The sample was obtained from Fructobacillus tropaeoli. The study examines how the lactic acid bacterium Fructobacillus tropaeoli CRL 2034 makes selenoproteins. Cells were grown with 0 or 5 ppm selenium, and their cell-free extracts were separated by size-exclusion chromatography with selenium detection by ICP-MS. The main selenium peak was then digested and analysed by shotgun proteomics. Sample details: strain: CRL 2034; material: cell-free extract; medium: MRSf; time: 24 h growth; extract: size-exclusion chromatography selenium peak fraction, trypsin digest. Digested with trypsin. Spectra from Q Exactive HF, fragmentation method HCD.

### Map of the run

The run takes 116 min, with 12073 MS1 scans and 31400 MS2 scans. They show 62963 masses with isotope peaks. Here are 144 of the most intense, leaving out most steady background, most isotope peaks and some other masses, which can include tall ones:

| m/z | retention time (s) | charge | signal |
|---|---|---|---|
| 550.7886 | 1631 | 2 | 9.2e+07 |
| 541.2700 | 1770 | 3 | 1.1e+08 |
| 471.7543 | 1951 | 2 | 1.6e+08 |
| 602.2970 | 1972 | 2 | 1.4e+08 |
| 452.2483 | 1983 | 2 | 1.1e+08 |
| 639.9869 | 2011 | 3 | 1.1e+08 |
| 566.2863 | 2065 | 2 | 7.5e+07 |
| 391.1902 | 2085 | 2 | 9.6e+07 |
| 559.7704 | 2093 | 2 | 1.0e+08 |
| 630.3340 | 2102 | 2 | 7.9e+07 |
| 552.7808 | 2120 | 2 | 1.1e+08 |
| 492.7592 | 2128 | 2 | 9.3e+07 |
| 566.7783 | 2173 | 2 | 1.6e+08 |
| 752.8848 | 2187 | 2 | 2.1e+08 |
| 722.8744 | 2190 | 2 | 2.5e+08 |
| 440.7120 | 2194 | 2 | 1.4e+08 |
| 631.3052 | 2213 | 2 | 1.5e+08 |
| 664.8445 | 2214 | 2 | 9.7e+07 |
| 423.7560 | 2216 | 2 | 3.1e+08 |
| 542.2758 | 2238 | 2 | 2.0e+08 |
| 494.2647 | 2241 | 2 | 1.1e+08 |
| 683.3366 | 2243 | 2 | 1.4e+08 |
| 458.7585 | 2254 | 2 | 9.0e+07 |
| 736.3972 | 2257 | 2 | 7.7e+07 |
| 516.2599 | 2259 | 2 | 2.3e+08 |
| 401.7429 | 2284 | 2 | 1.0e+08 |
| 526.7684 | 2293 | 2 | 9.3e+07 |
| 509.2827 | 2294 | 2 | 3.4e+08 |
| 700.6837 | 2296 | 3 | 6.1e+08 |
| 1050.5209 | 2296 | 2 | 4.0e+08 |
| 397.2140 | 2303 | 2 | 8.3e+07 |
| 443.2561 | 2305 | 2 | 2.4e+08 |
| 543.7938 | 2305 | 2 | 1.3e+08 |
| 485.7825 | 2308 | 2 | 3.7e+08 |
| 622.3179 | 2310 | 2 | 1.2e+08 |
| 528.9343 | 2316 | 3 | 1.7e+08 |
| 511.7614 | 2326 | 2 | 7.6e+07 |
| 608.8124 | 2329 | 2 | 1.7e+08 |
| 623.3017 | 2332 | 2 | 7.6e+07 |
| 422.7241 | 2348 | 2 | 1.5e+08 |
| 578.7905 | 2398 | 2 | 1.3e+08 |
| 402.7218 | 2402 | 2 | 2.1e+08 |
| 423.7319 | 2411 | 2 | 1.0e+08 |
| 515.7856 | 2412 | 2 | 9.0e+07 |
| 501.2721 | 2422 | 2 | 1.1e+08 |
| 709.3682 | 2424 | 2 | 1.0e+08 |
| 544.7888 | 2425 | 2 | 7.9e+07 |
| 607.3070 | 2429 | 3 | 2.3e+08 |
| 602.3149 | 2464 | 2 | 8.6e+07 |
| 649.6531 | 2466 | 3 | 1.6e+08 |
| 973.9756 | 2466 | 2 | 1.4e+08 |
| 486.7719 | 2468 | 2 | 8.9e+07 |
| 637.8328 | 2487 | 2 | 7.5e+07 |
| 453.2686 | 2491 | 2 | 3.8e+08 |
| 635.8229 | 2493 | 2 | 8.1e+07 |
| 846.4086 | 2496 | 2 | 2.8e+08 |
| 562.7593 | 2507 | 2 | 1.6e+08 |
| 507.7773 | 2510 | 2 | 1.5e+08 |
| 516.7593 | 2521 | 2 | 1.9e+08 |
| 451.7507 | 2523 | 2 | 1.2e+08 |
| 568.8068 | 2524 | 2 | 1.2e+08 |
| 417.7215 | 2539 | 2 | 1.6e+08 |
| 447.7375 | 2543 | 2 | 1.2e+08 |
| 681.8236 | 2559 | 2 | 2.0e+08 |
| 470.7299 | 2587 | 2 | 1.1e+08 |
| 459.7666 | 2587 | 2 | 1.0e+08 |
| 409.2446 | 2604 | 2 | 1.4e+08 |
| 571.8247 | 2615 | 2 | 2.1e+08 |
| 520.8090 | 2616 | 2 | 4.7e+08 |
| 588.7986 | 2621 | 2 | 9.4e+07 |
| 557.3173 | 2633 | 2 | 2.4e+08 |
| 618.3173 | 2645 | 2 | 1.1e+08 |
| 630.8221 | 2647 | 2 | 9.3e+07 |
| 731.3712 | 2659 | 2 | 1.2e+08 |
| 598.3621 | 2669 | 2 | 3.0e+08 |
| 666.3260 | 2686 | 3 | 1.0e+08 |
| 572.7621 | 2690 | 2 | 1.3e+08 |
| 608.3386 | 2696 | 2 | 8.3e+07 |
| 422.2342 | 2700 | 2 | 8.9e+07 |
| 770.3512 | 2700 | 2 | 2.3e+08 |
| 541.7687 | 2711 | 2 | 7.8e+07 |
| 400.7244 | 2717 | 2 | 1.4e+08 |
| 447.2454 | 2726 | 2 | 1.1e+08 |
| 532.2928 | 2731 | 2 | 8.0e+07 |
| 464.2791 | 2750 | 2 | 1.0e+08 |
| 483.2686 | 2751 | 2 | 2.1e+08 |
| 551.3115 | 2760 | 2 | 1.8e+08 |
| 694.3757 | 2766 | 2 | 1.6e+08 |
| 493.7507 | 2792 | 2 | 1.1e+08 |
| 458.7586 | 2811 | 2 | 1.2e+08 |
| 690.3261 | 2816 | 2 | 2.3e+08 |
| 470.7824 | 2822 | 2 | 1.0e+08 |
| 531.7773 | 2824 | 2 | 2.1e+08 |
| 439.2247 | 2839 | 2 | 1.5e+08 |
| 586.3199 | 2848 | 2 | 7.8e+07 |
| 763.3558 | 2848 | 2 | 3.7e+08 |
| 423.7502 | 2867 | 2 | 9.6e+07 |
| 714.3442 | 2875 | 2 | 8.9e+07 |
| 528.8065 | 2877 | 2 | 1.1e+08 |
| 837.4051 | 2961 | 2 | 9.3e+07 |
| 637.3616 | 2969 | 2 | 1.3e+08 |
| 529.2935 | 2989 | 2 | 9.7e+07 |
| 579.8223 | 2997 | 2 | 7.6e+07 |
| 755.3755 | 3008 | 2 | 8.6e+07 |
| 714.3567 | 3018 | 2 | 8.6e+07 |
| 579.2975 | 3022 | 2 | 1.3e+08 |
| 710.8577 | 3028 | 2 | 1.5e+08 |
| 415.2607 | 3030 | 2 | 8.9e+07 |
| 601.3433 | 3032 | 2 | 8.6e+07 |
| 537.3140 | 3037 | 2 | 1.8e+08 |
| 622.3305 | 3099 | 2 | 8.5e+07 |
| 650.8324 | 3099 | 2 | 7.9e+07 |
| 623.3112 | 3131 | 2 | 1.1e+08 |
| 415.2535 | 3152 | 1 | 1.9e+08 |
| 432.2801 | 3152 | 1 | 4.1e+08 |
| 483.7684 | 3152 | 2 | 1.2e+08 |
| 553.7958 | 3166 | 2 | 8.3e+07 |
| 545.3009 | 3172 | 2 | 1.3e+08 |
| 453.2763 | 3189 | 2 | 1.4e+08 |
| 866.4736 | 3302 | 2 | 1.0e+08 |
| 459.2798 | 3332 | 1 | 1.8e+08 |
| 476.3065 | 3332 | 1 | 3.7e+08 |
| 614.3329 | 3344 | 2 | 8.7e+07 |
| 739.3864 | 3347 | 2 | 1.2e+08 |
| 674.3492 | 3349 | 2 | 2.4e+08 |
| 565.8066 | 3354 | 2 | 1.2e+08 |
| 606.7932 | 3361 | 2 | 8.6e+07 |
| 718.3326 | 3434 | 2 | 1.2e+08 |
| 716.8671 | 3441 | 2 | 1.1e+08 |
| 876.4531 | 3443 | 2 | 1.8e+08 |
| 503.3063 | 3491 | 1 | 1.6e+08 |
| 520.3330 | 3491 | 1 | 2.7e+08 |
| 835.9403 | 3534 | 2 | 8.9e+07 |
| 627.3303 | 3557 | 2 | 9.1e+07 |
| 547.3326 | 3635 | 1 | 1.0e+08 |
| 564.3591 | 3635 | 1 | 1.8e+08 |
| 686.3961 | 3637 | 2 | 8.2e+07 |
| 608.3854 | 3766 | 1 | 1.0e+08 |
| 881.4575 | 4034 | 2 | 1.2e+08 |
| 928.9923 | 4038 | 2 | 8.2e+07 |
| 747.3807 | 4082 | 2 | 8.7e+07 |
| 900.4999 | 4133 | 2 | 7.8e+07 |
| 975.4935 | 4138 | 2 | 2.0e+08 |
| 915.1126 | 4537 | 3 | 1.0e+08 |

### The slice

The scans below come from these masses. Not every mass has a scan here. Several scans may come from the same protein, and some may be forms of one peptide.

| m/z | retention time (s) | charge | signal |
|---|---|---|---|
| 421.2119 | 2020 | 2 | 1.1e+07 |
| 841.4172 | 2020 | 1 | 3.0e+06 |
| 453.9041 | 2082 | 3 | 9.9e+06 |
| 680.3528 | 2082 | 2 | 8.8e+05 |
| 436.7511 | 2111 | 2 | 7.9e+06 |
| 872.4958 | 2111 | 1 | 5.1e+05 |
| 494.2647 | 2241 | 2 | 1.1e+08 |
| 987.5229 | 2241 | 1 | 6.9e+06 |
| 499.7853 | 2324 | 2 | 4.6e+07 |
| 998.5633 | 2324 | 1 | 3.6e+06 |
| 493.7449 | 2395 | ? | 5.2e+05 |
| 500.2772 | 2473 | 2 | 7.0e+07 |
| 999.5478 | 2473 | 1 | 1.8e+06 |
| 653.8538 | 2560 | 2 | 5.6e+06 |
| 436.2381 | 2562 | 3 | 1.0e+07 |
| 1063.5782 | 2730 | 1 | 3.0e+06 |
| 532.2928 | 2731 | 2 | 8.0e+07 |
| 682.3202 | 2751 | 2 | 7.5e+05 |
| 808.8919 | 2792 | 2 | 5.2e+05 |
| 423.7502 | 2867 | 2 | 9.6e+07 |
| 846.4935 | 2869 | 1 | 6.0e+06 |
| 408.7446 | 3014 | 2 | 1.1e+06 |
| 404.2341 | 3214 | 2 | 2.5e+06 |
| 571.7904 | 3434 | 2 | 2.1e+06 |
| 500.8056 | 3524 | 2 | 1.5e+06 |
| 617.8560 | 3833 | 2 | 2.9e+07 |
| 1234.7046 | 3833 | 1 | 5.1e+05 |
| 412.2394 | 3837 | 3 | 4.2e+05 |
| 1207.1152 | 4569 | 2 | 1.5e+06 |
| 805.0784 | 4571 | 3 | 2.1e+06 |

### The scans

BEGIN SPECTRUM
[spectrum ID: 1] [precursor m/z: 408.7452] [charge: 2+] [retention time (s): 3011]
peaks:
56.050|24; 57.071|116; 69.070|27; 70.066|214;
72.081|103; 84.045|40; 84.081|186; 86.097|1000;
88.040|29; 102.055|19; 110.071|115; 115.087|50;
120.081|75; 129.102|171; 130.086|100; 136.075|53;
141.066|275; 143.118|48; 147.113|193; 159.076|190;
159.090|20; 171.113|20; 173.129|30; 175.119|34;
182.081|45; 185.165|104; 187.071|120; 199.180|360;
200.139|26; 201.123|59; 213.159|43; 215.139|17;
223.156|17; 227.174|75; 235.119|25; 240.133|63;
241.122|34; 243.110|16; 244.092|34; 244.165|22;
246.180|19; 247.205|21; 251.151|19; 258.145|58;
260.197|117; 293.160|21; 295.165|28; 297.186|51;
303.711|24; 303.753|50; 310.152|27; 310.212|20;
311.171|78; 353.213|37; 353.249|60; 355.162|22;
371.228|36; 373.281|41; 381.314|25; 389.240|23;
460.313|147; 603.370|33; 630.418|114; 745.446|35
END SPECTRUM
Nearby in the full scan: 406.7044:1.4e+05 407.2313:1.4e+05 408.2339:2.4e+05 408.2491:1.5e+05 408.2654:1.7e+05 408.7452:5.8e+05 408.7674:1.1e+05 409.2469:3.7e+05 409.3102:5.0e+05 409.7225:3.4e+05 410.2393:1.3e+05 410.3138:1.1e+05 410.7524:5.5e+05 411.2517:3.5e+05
Putative IDs: {"ADGISLLK": "confident, 99%"}
Source protein: Large ribosomal subunit protein uL1 (rplA, A0A3F3H4S8)
Peak assignments: 86.10 L/I immonium, 147.11 y1, 159.08 a2, 84.08 K-NH3 immonium, 129.10 y1-H2O, 460.31 y4, 187.07 b2, 260.20 y2, 630.42 y6, 130.09 y1-NH3, 240.13 internal GIS-H2O, 258.15 internal GIS, 373.28 y3, 371.23 internal GISL, 745.45 y7, 244.09 b3, 88.04 D immonium

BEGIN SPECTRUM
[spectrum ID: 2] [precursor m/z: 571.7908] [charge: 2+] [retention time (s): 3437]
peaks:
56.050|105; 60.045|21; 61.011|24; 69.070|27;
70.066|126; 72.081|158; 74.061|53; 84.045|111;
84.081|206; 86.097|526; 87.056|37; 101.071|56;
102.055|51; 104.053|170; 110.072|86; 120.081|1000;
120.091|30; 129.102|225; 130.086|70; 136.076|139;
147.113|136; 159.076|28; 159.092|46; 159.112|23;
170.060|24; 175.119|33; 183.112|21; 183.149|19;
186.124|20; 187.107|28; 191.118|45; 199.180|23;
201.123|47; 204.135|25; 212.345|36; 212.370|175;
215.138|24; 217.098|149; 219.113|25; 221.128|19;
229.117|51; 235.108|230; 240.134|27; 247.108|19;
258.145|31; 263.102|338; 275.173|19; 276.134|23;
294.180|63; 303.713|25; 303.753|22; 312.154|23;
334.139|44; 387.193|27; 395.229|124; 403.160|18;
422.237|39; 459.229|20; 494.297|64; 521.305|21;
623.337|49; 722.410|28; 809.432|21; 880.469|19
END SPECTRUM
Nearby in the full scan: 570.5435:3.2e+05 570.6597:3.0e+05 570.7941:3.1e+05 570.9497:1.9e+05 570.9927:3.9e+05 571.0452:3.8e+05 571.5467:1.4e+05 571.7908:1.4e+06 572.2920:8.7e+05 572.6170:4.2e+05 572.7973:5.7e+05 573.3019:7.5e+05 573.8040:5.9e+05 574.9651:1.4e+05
Putative IDs: {"FDASVEVTFK": "confident, 99%"}
Source protein: Large ribosomal subunit protein uL1 (rplA, A0A3F3H4S8)
Peak assignments: 120.08 F immonium, 263.10 b2, 235.11 a2, 129.10 y1-H2O, 84.08 K-NH3 immonium, 72.08 V immonium, 147.11 y1, 395.23 y3, 84.05 E-H2O immonium, 130.09 y1-NH3, 494.30 y4, 294.18 y2, 74.06 T immonium, 102.06 E immonium, 229.12 internal VE, 623.34 y5, 201.12 internal VT, 334.14 b3, 258.15 internal ASV, 722.41 y6, 159.08 internal AS, 187.11 internal SV, 240.13 internal ASV-H2O, 159.11 internal SV-CO, 809.43 y7, 60.05 S immonium, 183.11 internal VT-H2O, 880.47 y8, 403.16 b4-H2O

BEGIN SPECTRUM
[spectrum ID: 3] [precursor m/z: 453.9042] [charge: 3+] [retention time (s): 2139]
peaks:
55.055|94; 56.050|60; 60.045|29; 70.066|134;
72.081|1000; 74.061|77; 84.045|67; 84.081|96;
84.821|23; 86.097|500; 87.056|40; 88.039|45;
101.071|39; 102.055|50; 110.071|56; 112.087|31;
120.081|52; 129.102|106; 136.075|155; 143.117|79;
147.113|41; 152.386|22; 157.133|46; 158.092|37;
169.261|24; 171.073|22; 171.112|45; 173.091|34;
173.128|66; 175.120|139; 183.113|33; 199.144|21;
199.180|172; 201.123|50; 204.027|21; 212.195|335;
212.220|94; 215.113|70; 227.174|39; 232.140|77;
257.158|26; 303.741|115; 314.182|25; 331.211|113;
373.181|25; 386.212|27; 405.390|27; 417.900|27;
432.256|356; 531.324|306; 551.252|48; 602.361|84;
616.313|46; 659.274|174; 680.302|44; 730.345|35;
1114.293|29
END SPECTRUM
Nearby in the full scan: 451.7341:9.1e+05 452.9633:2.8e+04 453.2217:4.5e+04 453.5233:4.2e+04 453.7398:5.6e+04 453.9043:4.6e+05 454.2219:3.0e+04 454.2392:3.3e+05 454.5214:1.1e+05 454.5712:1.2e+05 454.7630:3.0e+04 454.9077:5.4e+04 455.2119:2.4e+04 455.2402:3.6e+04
Putative IDs: {"TDRDGNVAVTVGR": "confident, 99%"}
Source protein: Large ribosomal subunit protein uL1 (rplA, A0A3F3H4S8)
Peak assignments: 72.08 V immonium, 432.26 y4, 531.32 y5, 659.27 b6, 175.12 y1, 331.21 y3, 602.36 y6, 143.12 internal VA-CO, 232.14 y2, 74.06 a1, 215.11 y2-NH3, 173.13 internal VT-CO, 201.12 internal VT, 88.04 D immonium, 171.11 internal VA, 87.06 N immonium, 158.09 y1-NH3, 183.11 internal VT-H2O, 112.09 R-NH3 immonium, 257.16 y5-H2O++, 314.18 y3-NH3, 373.18 b3

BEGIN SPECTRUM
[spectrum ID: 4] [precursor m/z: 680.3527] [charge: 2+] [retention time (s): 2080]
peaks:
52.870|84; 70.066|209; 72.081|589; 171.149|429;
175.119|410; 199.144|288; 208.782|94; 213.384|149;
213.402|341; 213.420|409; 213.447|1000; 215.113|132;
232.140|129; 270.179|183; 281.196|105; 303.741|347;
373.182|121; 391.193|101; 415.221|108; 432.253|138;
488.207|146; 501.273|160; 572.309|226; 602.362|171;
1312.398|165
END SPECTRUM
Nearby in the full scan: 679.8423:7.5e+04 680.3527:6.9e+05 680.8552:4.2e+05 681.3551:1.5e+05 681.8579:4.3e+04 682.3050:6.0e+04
Same neutral mass as scan 3, in a different charge state. Shared peaks include that scan's b3, y1, y2, y4 and y6.
Putative IDs: {"TDRDGNVAVTVGR": "confident, 99%"}
Source protein: Large ribosomal subunit protein uL1 (rplA, A0A3F3H4S8)
Peak assignments: 72.08 V immonium, 175.12 y1, 572.31 y11++, 270.18 internal VAV, 602.36 y6, 488.21 b4, 432.25 y4, 215.11 y2-NH3, 232.14 y2, 373.18 b3

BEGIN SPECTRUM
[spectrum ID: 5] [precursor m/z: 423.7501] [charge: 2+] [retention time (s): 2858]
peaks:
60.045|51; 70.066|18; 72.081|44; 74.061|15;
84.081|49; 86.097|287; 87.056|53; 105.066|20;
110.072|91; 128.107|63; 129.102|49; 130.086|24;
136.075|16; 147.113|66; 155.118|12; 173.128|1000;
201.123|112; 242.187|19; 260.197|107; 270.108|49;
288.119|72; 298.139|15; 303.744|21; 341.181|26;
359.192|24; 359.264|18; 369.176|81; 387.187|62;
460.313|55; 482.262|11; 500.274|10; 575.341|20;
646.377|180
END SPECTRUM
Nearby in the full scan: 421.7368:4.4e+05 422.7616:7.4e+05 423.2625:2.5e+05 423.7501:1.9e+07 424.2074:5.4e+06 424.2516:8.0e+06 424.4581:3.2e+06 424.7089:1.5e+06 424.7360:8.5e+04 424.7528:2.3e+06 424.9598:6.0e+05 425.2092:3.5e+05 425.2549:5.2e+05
Putative IDs: {"SIADTVLK": "confident, 99%"}
Source protein: Large ribosomal subunit protein uL1 (rplA, A0A3F3H4S8)
Peak assignments: 173.13 a2, 86.10 L/I immonium, 646.38 y6, 201.12 b2, 260.20 y2, 369.18 b4-H2O, 288.12 internal ADT, 147.11 y1, 387.19 b4, 460.31 y4, 60.05 a1, 84.08 K-NH3 immonium, 270.11 internal ADT-H2O, 129.10 y1-H2O, 72.08 V immonium, 130.09 y1-NH3, 359.19 a4, 575.34 y5, 242.19 y2-H2O, 359.26 y3, 74.06 T immonium

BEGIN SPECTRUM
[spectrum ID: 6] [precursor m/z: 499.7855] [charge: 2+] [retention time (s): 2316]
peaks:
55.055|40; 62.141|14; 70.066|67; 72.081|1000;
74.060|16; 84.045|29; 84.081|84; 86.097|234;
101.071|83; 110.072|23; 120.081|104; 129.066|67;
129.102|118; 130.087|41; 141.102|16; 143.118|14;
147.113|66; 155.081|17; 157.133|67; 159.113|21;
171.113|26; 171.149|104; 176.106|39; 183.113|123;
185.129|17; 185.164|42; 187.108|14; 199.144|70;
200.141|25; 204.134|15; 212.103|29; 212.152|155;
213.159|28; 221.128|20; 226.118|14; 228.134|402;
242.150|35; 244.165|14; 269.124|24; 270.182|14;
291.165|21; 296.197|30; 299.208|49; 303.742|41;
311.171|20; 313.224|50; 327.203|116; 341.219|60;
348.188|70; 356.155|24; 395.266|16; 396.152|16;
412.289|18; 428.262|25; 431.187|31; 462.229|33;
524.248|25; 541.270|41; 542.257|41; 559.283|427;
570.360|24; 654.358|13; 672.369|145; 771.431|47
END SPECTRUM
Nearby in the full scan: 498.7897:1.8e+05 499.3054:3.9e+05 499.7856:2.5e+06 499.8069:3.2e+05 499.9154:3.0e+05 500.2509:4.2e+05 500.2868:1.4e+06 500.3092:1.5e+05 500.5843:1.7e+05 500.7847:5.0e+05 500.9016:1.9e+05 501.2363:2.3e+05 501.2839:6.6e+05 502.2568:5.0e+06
Putative IDs: {"GAVVLPNGSGK": "confident, 99%"}
Source protein: Large ribosomal subunit protein uL1 (rplA, A0A3F3H4S8)
Peak assignments: 72.08 V immonium, 559.28 y6, 228.13 b3, 86.10 L/I immonium, 672.37 y7, 129.10 y1-H2O, 327.20 b4, 171.15 internal VV-CO, 84.08 K-NH3 immonium, 101.07 a2, 199.14 internal VV, 348.19 y4, 70.07 P immonium, 129.07 b2, 147.11 y1, 299.21 a4, 771.43 y8, 185.16 internal VL-CO, 541.27 y6-H2O, 542.26 y6-NH3, 130.09 y1-NH3, 462.23 y5, 212.10 internal PN, 213.16 internal VL, 171.11 internal AV, 200.14 a3, 269.12 internal PNG, 356.16 internal PNGS, 291.17 y3, 204.13 y2, 270.18 internal AVV, 143.12 internal AV-CO, 187.11 y2-NH3, 654.36 y7-H2O

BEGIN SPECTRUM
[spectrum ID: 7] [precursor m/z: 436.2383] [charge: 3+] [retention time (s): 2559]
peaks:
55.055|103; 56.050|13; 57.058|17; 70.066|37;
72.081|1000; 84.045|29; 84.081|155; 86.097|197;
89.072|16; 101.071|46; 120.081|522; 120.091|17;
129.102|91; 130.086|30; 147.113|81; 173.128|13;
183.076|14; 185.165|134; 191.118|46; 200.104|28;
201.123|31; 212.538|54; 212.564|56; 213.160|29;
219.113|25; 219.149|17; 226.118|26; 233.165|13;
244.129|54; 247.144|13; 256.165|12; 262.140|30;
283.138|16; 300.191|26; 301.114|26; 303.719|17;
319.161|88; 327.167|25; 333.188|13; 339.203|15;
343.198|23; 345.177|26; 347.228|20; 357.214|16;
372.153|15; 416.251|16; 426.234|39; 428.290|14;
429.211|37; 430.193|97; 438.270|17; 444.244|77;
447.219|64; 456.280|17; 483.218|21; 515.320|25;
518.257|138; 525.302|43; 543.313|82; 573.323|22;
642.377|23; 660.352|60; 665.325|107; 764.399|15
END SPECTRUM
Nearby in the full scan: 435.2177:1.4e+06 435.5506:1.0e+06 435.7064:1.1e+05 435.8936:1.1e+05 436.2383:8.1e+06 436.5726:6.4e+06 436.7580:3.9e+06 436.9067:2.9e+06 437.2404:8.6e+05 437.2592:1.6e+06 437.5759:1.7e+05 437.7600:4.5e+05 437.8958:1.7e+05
Putative IDs: {"DKTVVVFAQGDK": "confident, 99%"}
Source protein: Large ribosomal subunit protein uL1 (rplA, A0A3F3H4S8)
Peak assignments: 72.08 V immonium, 120.08 F immonium, 84.08 K-NH3 immonium, 518.26 y5, 665.33 y6, 430.19 y4-NH3, 129.10 y1-H2O, 319.16 y3, 543.31 b5, 147.11 y1, 444.24 b4, 447.22 y4, 244.13 b2, 191.12 internal FA-CO, 101.07 Q immonium, 525.30 b5-H2O, 426.23 b4-H2O, 429.21 y4-H2O, 201.12 internal TV, 130.09 y1-NH3, 262.14 y2, 84.05 Q-NH3 immonium, 200.10 internal AQ, 345.18 b3, 301.11 internal QGD, 226.12 b2-H2O, 327.17 b3-H2O, 219.11 internal FA, 515.32 a5, 642.38 b6, 219.15 internal VF-CO, 416.25 a4, 372.15 internal AQGD, 764.40 y7, 428.29 internal KTVV, 173.13 internal TV-CO, 247.14 internal VF
Likely also present: VISPESLK (2+), giving 213.16 b2, 300.19 b3, 347.23 y3, 573.32 y5, 660.35 y6

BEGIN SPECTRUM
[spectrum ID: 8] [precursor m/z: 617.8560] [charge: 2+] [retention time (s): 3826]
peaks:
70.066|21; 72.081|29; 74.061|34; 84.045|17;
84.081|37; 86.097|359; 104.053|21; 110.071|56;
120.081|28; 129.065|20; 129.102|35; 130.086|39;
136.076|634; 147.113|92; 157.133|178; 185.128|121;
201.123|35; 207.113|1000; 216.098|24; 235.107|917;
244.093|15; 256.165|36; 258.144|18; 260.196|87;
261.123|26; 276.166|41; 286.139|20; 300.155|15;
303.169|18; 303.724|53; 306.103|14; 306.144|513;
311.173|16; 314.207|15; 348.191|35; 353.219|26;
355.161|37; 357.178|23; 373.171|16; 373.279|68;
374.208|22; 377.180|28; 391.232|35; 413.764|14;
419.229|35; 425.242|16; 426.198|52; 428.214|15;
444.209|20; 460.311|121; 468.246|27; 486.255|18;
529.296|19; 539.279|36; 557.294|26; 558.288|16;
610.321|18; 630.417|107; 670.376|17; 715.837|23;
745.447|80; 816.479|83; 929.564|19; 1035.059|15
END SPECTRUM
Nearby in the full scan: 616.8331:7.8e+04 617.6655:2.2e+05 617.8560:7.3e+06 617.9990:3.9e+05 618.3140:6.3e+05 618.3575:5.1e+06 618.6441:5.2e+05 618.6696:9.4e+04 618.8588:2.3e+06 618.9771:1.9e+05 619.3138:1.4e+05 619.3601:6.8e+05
Relative to scan 1, this peptide measures about 418.22 Da heavier. The peaks in common include scan 1's y1, y2, y3, y4, y6 and y7.
Putative IDs: {"AYALADGISLLK": "confident, 99%"}
Source protein: Large ribosomal subunit protein uL1 (rplA, A0A3F3H4S8)
Peak assignments: 207.11 a2, 235.11 b2, 136.08 Y immonium, 306.14 b3, 86.10 L/I immonium, 157.13 internal AL-CO, 185.13 internal AL, 460.31 y4, 630.42 y6, 147.11 y1, 260.20 y2, 816.48 y8, 745.45 y7, 373.28 y3, 130.09 y1-NH3, 84.08 K-NH3 immonium, 256.17 internal ALA, 419.23 b4, 129.10 y1-H2O, 348.19 internal YAL, 201.12 internal IS, 391.23 a4, 357.18 internal LADG, 286.14 internal DGI, 929.56 y9, 258.14 internal GIS, 373.17 internal DGIS, 300.16 internal LAD, 244.09 internal ADG, 314.21 internal ISL

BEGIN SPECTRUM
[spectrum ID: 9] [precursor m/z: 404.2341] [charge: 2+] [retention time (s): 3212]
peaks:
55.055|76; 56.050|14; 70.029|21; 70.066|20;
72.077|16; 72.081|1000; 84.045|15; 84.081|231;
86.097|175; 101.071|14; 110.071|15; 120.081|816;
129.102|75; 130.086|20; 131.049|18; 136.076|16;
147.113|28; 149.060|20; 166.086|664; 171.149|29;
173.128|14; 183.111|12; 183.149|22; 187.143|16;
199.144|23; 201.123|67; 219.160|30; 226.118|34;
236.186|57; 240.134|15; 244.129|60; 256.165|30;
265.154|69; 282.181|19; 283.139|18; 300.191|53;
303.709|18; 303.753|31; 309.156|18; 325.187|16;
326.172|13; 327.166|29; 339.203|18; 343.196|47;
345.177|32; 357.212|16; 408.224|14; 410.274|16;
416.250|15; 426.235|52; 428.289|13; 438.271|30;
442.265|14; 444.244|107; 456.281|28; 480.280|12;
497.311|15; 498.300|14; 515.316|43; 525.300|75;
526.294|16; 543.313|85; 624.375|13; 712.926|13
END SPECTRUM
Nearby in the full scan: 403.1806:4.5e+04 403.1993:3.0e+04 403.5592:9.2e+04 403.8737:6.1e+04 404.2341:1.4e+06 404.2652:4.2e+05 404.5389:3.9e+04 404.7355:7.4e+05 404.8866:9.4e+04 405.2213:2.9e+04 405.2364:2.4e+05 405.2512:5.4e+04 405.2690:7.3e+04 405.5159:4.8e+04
Against scan 7, the neutral mass is about 499.24 Da lighter. The peaks in common include that scan's b2, b3, b4 and b5. Shifted by that mass: scan 7's y6 to 166.09 (y1 here), y7 to 265.15 (y2 here).
Putative IDs: {"DKTVVVF": "fairly confident, 95%"}
Source protein: Large ribosomal subunit protein uL1 (rplA, A0A3F3H4S8)
Peak assignments: 72.08 V immonium, 120.08 F immonium, 166.09 y1, 84.08 K-NH3 immonium, 444.24 b4, 543.31 b5, 525.30 b5-H2O, 265.15 y2, 201.12 internal TV, 244.13 b2, 300.19 internal TVV, 426.24 b4-H2O, 515.32 a5, 226.12 b2-H2O, 345.18 b3, 171.15 internal VV-CO, 327.17 b3-H2O, 199.14 internal VV, 282.18 internal TVV-H2O, 416.25 a4, 173.13 internal TV-CO, 624.38 b6-H2O, 428.29 internal KTVV, 183.11 internal TV-H2O

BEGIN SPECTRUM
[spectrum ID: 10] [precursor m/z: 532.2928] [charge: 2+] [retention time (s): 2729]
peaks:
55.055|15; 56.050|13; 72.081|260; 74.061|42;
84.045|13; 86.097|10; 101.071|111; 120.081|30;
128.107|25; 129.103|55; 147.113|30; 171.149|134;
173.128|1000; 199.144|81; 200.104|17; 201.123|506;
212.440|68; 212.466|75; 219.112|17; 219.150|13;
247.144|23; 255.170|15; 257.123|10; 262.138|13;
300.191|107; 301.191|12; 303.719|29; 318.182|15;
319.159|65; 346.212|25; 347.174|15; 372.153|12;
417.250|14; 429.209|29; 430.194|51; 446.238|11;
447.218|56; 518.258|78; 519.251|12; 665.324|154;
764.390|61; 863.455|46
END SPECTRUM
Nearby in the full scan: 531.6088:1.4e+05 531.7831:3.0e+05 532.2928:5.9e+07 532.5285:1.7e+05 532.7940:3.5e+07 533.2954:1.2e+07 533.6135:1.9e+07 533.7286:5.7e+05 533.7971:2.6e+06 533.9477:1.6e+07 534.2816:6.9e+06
Against scan 7, this peptide measures about 243.12 Da lighter. Shared peaks include that scan's y1, y2, y3, y4, y5, y6 and y7. Shifted by that mass: that scan's b4 to 201.12 (b2 here), b5 to 300.19 (b3 here).
Putative IDs: {"TVVVFAQGDK": "confident, 99%"}
Source protein: Large ribosomal subunit protein uL1 (rplA, A0A3F3H4S8)
Peak assignments: 173.13 a2, 201.12 b2, 72.08 V immonium, 665.32 y6, 171.15 internal VV-CO, 101.07 Q immonium, 300.19 b3, 199.14 internal VV, 518.26 y5, 319.16 y3, 764.39 y7, 447.22 y4, 129.10 y1-H2O, 430.19 y4-NH3, 863.46 y8, 74.06 a1, 147.11 y1, 120.08 F immonium, 429.21 y4-H2O, 346.21 internal VVF, 247.14 internal VF, 219.11 internal FA, 200.10 internal AQ, 318.18 internal VFA, 417.25 internal VVFA, 219.15 internal VF-CO, 262.14 y2, 84.05 Q-NH3 immonium, 372.15 internal AQGD, 446.24 internal VFAQ, 257.12 internal AQG

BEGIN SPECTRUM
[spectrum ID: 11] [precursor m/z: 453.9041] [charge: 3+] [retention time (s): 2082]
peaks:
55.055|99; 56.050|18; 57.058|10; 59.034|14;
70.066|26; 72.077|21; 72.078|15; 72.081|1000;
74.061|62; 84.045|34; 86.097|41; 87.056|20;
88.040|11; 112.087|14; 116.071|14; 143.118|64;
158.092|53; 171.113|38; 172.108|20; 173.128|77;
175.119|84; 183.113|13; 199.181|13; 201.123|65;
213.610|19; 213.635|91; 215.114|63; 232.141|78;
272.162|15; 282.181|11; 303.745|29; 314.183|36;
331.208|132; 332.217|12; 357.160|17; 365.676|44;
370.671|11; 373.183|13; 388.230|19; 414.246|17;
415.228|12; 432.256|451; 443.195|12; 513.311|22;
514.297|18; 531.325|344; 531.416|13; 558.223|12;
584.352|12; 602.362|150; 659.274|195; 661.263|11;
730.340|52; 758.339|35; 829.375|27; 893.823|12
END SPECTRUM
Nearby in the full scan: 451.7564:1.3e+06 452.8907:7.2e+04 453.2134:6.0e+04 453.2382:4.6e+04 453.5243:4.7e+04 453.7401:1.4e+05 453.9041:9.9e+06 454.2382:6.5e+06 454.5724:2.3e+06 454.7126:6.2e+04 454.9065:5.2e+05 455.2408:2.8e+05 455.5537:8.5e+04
Same precursor as scan 3. Recurring here: that scan's b3, b6, y1, y2, y3, y4, y5 and y6.
Putative IDs: {"TDRDGNVAVTVGR": "confident, 99%"}
Source protein: Large ribosomal subunit protein uL1 (rplA, A0A3F3H4S8)
Peak assignments: 72.08 V immonium, 432.26 y4, 531.33 y5, 659.27 b6, 602.36 y6, 331.21 y3, 175.12 y1, 232.14 y2, 173.13 internal VT-CO, 201.12 internal VT, 143.12 internal VA-CO, 215.11 y2-NH3, 74.06 a1, 158.09 y1-NH3, 171.11 internal VA, 314.18 y3-NH3, 758.34 b7, 829.38 b8, 513.31 y5-H2O, 87.06 N immonium, 514.30 y5-NH3, 414.25 y4-H2O, 272.16 internal AVT, 112.09 R-NH3 immonium, 183.11 internal VT-H2O, 373.18 b3, 415.23 y4-NH3, 584.35 y6-H2O, 88.04 D immonium, 370.67 b7-H2O++

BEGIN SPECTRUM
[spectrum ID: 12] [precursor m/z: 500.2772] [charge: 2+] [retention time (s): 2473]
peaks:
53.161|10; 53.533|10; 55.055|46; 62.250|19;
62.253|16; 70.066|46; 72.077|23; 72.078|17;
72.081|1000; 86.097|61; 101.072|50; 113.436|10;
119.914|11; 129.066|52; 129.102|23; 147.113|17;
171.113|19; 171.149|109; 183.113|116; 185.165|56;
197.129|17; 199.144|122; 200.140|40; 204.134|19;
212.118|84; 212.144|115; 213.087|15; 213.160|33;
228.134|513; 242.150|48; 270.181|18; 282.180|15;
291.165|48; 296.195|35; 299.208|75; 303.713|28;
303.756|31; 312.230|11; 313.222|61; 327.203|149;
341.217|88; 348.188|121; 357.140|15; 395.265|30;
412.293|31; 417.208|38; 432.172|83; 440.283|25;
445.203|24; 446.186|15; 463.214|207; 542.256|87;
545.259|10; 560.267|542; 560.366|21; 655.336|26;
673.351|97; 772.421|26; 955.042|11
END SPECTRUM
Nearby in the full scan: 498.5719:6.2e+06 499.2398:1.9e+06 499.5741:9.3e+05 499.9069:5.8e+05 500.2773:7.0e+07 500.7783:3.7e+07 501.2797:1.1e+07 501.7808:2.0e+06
Compared with scan 6, the neutral mass is about 0.98 Da heavier. Recurring here: that scan's b2, b3, b4, y1, y2, y3 and y4. Moved by the same mass: scan 6's y5 to 463.21, y6 to 560.27, y7 to 673.35, y8 to 772.42.
Putative IDs: {"GAVVLPN[Deamidated]GSGK": "confident, 99%"}
Source protein: Large ribosomal subunit protein uL1 (rplA, A0A3F3H4S8)
Peak assignments: 72.08 V immonium, 560.27 y6, 228.13 b3, 463.21 y5, 327.20 b4, 199.14 internal VV, 348.19 y4, 171.15 internal VV-CO, 673.35 y7, 542.26 y6-H2O, 299.21 a4, 86.10 L/I immonium, 185.17 internal VL-CO, 129.07 b2, 101.07 a2, 291.17 y3, 70.07 P immonium, 200.14 a3, 213.16 internal VL, 412.29 a5, 655.34 y7-H2O, 772.42 y8, 440.28 b5, 445.20 y5-H2O, 129.10 y1-H2O, 171.11 internal AV, 204.13 y2, 270.18 internal AVV, 147.11 y1, 446.19 y5-NH3, 213.09 internal PN[Deamidated], 357.14 internal PN[Deamidated]GS, 312.23 internal VVL

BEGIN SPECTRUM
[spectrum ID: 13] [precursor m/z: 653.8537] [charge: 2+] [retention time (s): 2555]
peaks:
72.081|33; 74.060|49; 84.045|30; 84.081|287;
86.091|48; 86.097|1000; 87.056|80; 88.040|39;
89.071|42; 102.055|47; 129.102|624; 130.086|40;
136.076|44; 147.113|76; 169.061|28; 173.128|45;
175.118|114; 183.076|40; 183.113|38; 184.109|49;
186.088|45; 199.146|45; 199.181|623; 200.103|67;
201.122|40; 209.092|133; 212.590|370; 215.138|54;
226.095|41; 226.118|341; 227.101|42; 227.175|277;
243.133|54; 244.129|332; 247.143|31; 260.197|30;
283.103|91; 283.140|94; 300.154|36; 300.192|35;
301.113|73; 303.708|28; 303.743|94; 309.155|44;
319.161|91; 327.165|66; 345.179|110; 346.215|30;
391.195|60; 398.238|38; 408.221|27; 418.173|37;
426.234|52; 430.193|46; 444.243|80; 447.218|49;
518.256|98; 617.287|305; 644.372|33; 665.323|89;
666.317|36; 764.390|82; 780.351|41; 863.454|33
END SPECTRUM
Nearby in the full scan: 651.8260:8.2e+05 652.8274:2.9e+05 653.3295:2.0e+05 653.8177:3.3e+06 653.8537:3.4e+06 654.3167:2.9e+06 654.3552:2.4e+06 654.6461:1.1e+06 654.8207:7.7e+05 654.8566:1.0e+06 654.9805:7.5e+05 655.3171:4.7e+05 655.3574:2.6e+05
The same neutral mass as scan 7, in a different charge state and at about the same time. The peaks in common include that scan's b3, b4, y1, y3, y4, y5, y6 and y7.
Putative IDs: {"DKTVVVFAQGDK": "confident, 99%"}
Source protein: Large ribosomal subunit protein uL1 (rplA, A0A3F3H4S8)
Peak assignments: 129.10 y1-H2O, 226.12 b2-H2O, 244.13 b2, 84.08 K-NH3 immonium, 345.18 b3, 518.26 y5, 319.16 y3, 665.32 y6, 764.39 y7, 444.24 b4, 147.11 y1, 301.11 internal QGD, 327.17 b3-H2O, 426.23 b4-H2O, 74.06 T immonium, 447.22 y4, 430.19 y4-NH3, 227.10 b2-NH3, 130.09 y1-NH3, 88.04 a1, 300.19 internal TVV, 72.08 V immonium, 863.45 y8, 84.05 Q-NH3 immonium

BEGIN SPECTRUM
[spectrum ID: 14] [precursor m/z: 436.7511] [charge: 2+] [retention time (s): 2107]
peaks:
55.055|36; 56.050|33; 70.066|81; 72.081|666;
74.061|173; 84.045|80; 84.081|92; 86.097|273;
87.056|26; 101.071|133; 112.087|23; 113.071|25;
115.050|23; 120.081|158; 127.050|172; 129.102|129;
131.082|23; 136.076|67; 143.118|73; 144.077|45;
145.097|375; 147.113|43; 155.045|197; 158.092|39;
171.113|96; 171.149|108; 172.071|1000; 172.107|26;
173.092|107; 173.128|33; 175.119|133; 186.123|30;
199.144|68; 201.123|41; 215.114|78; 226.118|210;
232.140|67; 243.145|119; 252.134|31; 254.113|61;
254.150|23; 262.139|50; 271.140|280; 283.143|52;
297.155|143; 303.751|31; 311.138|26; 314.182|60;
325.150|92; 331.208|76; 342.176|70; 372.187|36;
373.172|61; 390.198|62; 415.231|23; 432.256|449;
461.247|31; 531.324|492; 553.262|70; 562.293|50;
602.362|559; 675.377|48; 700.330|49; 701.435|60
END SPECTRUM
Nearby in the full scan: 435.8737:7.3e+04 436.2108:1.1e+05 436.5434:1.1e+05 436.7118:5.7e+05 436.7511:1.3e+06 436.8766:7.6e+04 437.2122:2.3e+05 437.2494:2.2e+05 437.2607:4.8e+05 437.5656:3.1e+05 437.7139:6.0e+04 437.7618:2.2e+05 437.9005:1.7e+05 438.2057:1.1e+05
Compared with scan 11, the neutral mass is about 487.20 Da lighter. Recurring here: that scan's y1, y2, y3, y4, y5 and y6. Moved by the same mass: that scan's b6 to 172.07 (b2 here), b7 to 271.14 (b3 here), b8 to 342.18 (b4 here).
Putative IDs: {"GNVAVTVGR": "confident, 99%"}
Source protein: Large ribosomal subunit protein uL1 (rplA, A0A3F3H4S8)
Peak assignments: 172.07 b2, 72.08 V immonium, 602.36 y6, 531.32 y5, 432.26 y4, 271.14 b3, 155.05 b2-NH3, 74.06 T immonium, 175.12 y1, 243.15 a3, 171.11 internal VA, 325.15 b4-NH3, 215.11 y2-NH3, 331.21 y3, 143.12 internal VA-CO, 342.18 b4, 232.14 y2, 254.11 b3-NH3, 701.44 y7, 314.18 y3-NH3, 144.08 a2, 201.12 internal VT, 158.09 y1-NH3, 173.13 internal VT-CO, 87.06 N immonium, 112.09 R-NH3 immonium, 415.23 y4-NH3

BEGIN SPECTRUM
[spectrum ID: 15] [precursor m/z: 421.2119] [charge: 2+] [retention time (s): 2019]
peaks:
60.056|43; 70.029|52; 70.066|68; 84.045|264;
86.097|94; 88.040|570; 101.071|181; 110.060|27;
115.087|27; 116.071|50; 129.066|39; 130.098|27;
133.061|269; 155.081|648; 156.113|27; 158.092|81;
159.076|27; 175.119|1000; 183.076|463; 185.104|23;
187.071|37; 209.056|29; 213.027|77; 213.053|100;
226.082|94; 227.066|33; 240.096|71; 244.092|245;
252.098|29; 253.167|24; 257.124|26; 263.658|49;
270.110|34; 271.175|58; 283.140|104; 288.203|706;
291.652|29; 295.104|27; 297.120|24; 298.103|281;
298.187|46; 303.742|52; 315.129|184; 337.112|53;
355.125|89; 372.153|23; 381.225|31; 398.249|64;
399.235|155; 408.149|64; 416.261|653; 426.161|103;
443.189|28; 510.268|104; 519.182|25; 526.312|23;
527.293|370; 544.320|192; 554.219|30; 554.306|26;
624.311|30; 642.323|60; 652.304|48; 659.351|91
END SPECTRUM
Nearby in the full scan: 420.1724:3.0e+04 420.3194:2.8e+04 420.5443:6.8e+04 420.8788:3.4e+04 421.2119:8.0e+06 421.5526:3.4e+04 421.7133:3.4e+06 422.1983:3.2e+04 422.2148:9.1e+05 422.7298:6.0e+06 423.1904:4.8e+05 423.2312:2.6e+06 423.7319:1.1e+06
Putative IDs: {"[Gln->pyro-Glu]-QADQQLR": "confident, 99%"}
Source protein: Large ribosomal subunit protein uL1 (rplA, A0A3F3H4S8)
Peak assignments: 175.12 y1, 288.20 y2, 416.26 y3, 155.08 a2, 88.04 D immonium, 183.08 b2, 527.29 y4-NH3, 298.10 b3, 84.05 a1, 244.09 internal DQ, 544.32 y4, 315.13 internal ADQ, 101.07 Q immonium, 399.24 y3-NH3, 426.16 b4, 86.10 L/I immonium, 659.35 y5, 158.09 y1-NH3, 408.15 b4-H2O, 398.25 y3-H2O, 642.32 y5-NH3, 271.18 y2-NH3, 187.07 internal AD, 270.11 a3, 554.22 b5, 443.19 internal ADQQ, 159.08 internal AD-CO, 257.12 internal QQ, 372.15 internal DQQ, 526.31 y4-H2O

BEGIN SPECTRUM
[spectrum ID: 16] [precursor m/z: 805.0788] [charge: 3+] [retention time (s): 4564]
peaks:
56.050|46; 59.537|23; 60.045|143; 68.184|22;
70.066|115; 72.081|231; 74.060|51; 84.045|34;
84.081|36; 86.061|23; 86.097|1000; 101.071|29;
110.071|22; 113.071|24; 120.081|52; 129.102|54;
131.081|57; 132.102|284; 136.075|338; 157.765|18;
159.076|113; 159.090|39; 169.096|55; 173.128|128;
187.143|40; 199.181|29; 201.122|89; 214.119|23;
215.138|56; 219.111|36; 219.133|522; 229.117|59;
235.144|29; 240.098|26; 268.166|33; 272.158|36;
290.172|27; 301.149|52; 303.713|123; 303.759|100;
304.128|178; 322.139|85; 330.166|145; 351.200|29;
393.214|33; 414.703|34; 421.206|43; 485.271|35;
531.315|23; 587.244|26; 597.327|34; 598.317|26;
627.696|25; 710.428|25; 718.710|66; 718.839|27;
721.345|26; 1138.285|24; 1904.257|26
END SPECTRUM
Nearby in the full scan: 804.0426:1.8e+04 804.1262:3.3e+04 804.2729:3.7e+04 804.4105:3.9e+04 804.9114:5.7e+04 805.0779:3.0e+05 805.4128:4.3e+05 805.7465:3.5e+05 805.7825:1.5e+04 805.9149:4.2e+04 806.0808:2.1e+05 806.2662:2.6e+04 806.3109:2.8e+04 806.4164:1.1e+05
Putative IDs: {"GTYVSNVALSSTM[Oxidation]SPAVTLDLASL": "fairly confident, 90%"}
Source protein: Large ribosomal subunit protein uL1 (rplA, A0A3F3H4S8)
Peak assignments: 86.10 L/I immonium, 219.13 y2, 136.08 Y immonium, 132.10 y1, 72.08 V immonium, 304.13 b3-H2O, 330.17 internal TLD, 60.05 S immonium, 70.07 P immonium, 159.08 b2, 201.12 y2-H2O, 322.14 b3, 229.12 internal LD, 131.08 a2, 215.14 internal TL, 169.10 internal PA, 301.15 internal VSN, 74.06 T immonium, 421.21 b4, 187.14 internal TL-CO, 272.16 y3-H2O, 393.21 a4, 268.17 internal PAV, 290.17 y3, 721.35 b7, 214.12 internal NV

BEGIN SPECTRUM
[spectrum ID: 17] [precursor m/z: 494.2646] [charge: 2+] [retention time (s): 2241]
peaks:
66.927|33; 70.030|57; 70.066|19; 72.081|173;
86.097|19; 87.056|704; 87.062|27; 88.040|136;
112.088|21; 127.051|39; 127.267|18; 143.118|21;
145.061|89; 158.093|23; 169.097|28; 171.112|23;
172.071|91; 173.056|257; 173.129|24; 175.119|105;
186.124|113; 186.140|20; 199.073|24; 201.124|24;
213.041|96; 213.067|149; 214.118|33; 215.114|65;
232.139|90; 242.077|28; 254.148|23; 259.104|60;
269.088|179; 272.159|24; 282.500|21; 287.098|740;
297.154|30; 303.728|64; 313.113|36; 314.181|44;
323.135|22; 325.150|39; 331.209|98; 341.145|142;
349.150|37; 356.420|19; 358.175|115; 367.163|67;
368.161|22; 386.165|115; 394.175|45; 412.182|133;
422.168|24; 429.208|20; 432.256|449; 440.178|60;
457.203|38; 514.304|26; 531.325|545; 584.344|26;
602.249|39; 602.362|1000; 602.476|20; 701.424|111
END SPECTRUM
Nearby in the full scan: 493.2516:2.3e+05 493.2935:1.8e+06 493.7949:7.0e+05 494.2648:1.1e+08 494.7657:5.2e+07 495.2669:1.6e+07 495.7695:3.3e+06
Against scan 14, this peptide measures about 115.03 Da heavier. Shared peaks include that scan's y1, y2, y3, y4, y5, y6 and y7. Shifted by that mass: that scan's b2 to 287.10 (b3 here), b3 to 386.17 (b4 here), b4 to 457.20 (b5 here).
Putative IDs: {"DGNVAVTVGR": "confident, 99%"}
Source protein: Large ribosomal subunit protein uL1 (rplA, A0A3F3H4S8)
Peak assignments: 602.36 y6, 287.10 b3, 87.06 N immonium, 531.33 y5, 432.26 y4, 173.06 b2, 269.09 b3-H2O, 72.08 V immonium, 88.04 a1, 386.17 b4, 186.12 internal NV-CO, 701.42 y7, 175.12 y1, 331.21 y3, 172.07 internal GN, 232.14 y2, 145.06 a2, 215.11 y2-NH3, 259.10 a3, 440.18 b5-NH3, 314.18 y3-NH3, 457.20 b5, 214.12 internal NV, 272.16 internal AVT, 201.12 internal VT, 173.13 internal VT-CO, 158.09 y1-NH3, 171.11 internal VA, 254.15 internal AVT-H2O, 143.12 internal VA-CO, 112.09 R-NH3 immonium, 429.21 a5

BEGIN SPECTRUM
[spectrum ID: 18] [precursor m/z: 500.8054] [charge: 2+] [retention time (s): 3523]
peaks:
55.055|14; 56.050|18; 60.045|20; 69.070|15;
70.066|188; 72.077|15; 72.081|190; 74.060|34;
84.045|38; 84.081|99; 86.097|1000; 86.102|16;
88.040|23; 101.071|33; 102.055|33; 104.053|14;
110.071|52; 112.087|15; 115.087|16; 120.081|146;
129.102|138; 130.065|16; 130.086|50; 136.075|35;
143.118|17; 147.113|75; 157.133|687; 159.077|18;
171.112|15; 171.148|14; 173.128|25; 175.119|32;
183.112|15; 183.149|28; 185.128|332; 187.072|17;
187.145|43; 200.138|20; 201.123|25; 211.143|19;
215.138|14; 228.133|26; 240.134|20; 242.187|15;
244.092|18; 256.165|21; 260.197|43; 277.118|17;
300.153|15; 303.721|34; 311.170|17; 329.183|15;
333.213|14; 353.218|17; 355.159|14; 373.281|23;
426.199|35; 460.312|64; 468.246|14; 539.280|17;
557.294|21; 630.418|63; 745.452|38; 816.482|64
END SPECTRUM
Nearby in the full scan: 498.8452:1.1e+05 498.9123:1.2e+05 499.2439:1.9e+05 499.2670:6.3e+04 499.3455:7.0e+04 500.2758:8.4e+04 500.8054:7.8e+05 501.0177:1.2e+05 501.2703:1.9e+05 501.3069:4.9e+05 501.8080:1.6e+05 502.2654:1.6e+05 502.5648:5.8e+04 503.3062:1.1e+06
Relative to scan 1, this peptide measures about 184.12 Da heavier. Shared peaks include scan 1's y1, y2, y3, y4, y6 and y7.
Putative IDs: {"ALADGISLLK": "confident, 99%"}
Source protein: Large ribosomal subunit protein uL1 (rplA, A0A3F3H4S8)
Peak assignments: 86.10 L/I immonium, 157.13 a2, 185.13 b2, 129.10 y1-H2O, 84.08 K-NH3 immonium, 147.11 y1, 816.48 y8, 460.31 y4, 630.42 y6, 130.09 y1-NH3, 260.20 y2, 745.45 y7, 173.13 internal IS-CO, 201.12 internal IS, 88.04 D immonium, 373.28 y3, 256.17 b3, 60.05 S immonium, 244.09 internal ADG, 159.08 internal AD-CO, 187.07 internal AD, 143.12 internal GI-CO, 242.19 y2-H2O, 183.11 internal IS-H2O, 171.11 internal GI, 300.15 internal LAD

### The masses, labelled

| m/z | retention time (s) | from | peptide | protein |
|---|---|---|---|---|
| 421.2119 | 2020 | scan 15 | [Gln->pyro-Glu]-QADQQLR | rplA |
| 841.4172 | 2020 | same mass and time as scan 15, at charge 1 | [Gln->pyro-Glu]-QADQQLR | rplA |
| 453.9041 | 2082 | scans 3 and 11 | TDRDGNVAVTVGR | rplA |
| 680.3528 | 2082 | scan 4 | TDRDGNVAVTVGR | rplA |
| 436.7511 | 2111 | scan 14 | GNVAVTVGR | rplA |
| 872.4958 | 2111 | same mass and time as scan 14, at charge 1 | GNVAVTVGR | rplA |
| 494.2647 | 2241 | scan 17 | DGNVAVTVGR | rplA |
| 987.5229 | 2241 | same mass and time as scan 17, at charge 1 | DGNVAVTVGR | rplA |
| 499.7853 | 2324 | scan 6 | GAVVLPNGSGK | rplA |
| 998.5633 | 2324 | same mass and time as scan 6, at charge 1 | GAVVLPNGSGK | rplA |
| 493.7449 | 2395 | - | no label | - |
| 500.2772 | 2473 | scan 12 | GAVVLPN[Deamidated]GSGK | rplA |
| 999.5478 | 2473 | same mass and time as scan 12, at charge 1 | GAVVLPN[Deamidated]GSGK | rplA |
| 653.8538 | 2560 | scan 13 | DKTVVVFAQGDK | rplA |
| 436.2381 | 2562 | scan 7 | DKTVVVFAQGDK | rplA |
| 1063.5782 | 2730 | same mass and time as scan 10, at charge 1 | TVVVFAQGDK | rplA |
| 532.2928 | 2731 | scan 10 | TVVVFAQGDK | rplA |
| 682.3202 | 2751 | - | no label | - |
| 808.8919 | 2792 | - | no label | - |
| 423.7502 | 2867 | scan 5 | SIADTVLK | rplA |
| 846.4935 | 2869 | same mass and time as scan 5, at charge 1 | SIADTVLK | rplA |
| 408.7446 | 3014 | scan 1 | ADGISLLK | rplA |
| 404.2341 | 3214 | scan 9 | DKTVVVF | rplA |
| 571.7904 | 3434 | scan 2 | FDASVEVTFK | rplA |
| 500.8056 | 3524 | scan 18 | ALADGISLLK | rplA |
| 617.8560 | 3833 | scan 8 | AYALADGISLLK | rplA |
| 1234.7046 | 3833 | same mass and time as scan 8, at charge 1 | AYALADGISLLK | rplA |
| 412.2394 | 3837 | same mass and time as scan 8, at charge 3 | AYALADGISLLK | rplA |
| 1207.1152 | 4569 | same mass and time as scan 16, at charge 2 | GTYVSNVALSSTM[Oxidation]SPAVTLDLASL | rplA |
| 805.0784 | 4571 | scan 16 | GTYVSNVALSSTM[Oxidation]SPAVTLDLASL | rplA |

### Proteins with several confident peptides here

- Scans 1, 2, 3, 4, 5, 6, 7, 8, 9, 10, 11, 12, 13, 14, 15, 16, 17 and 18: 14 peptides of Large ribosomal subunit protein uL1 (rplA, A0A3F3H4S8). These scans cover residues 21-32, 39-48, 55-84, 166-178, 192-199 and 207-230 of its 230 residues.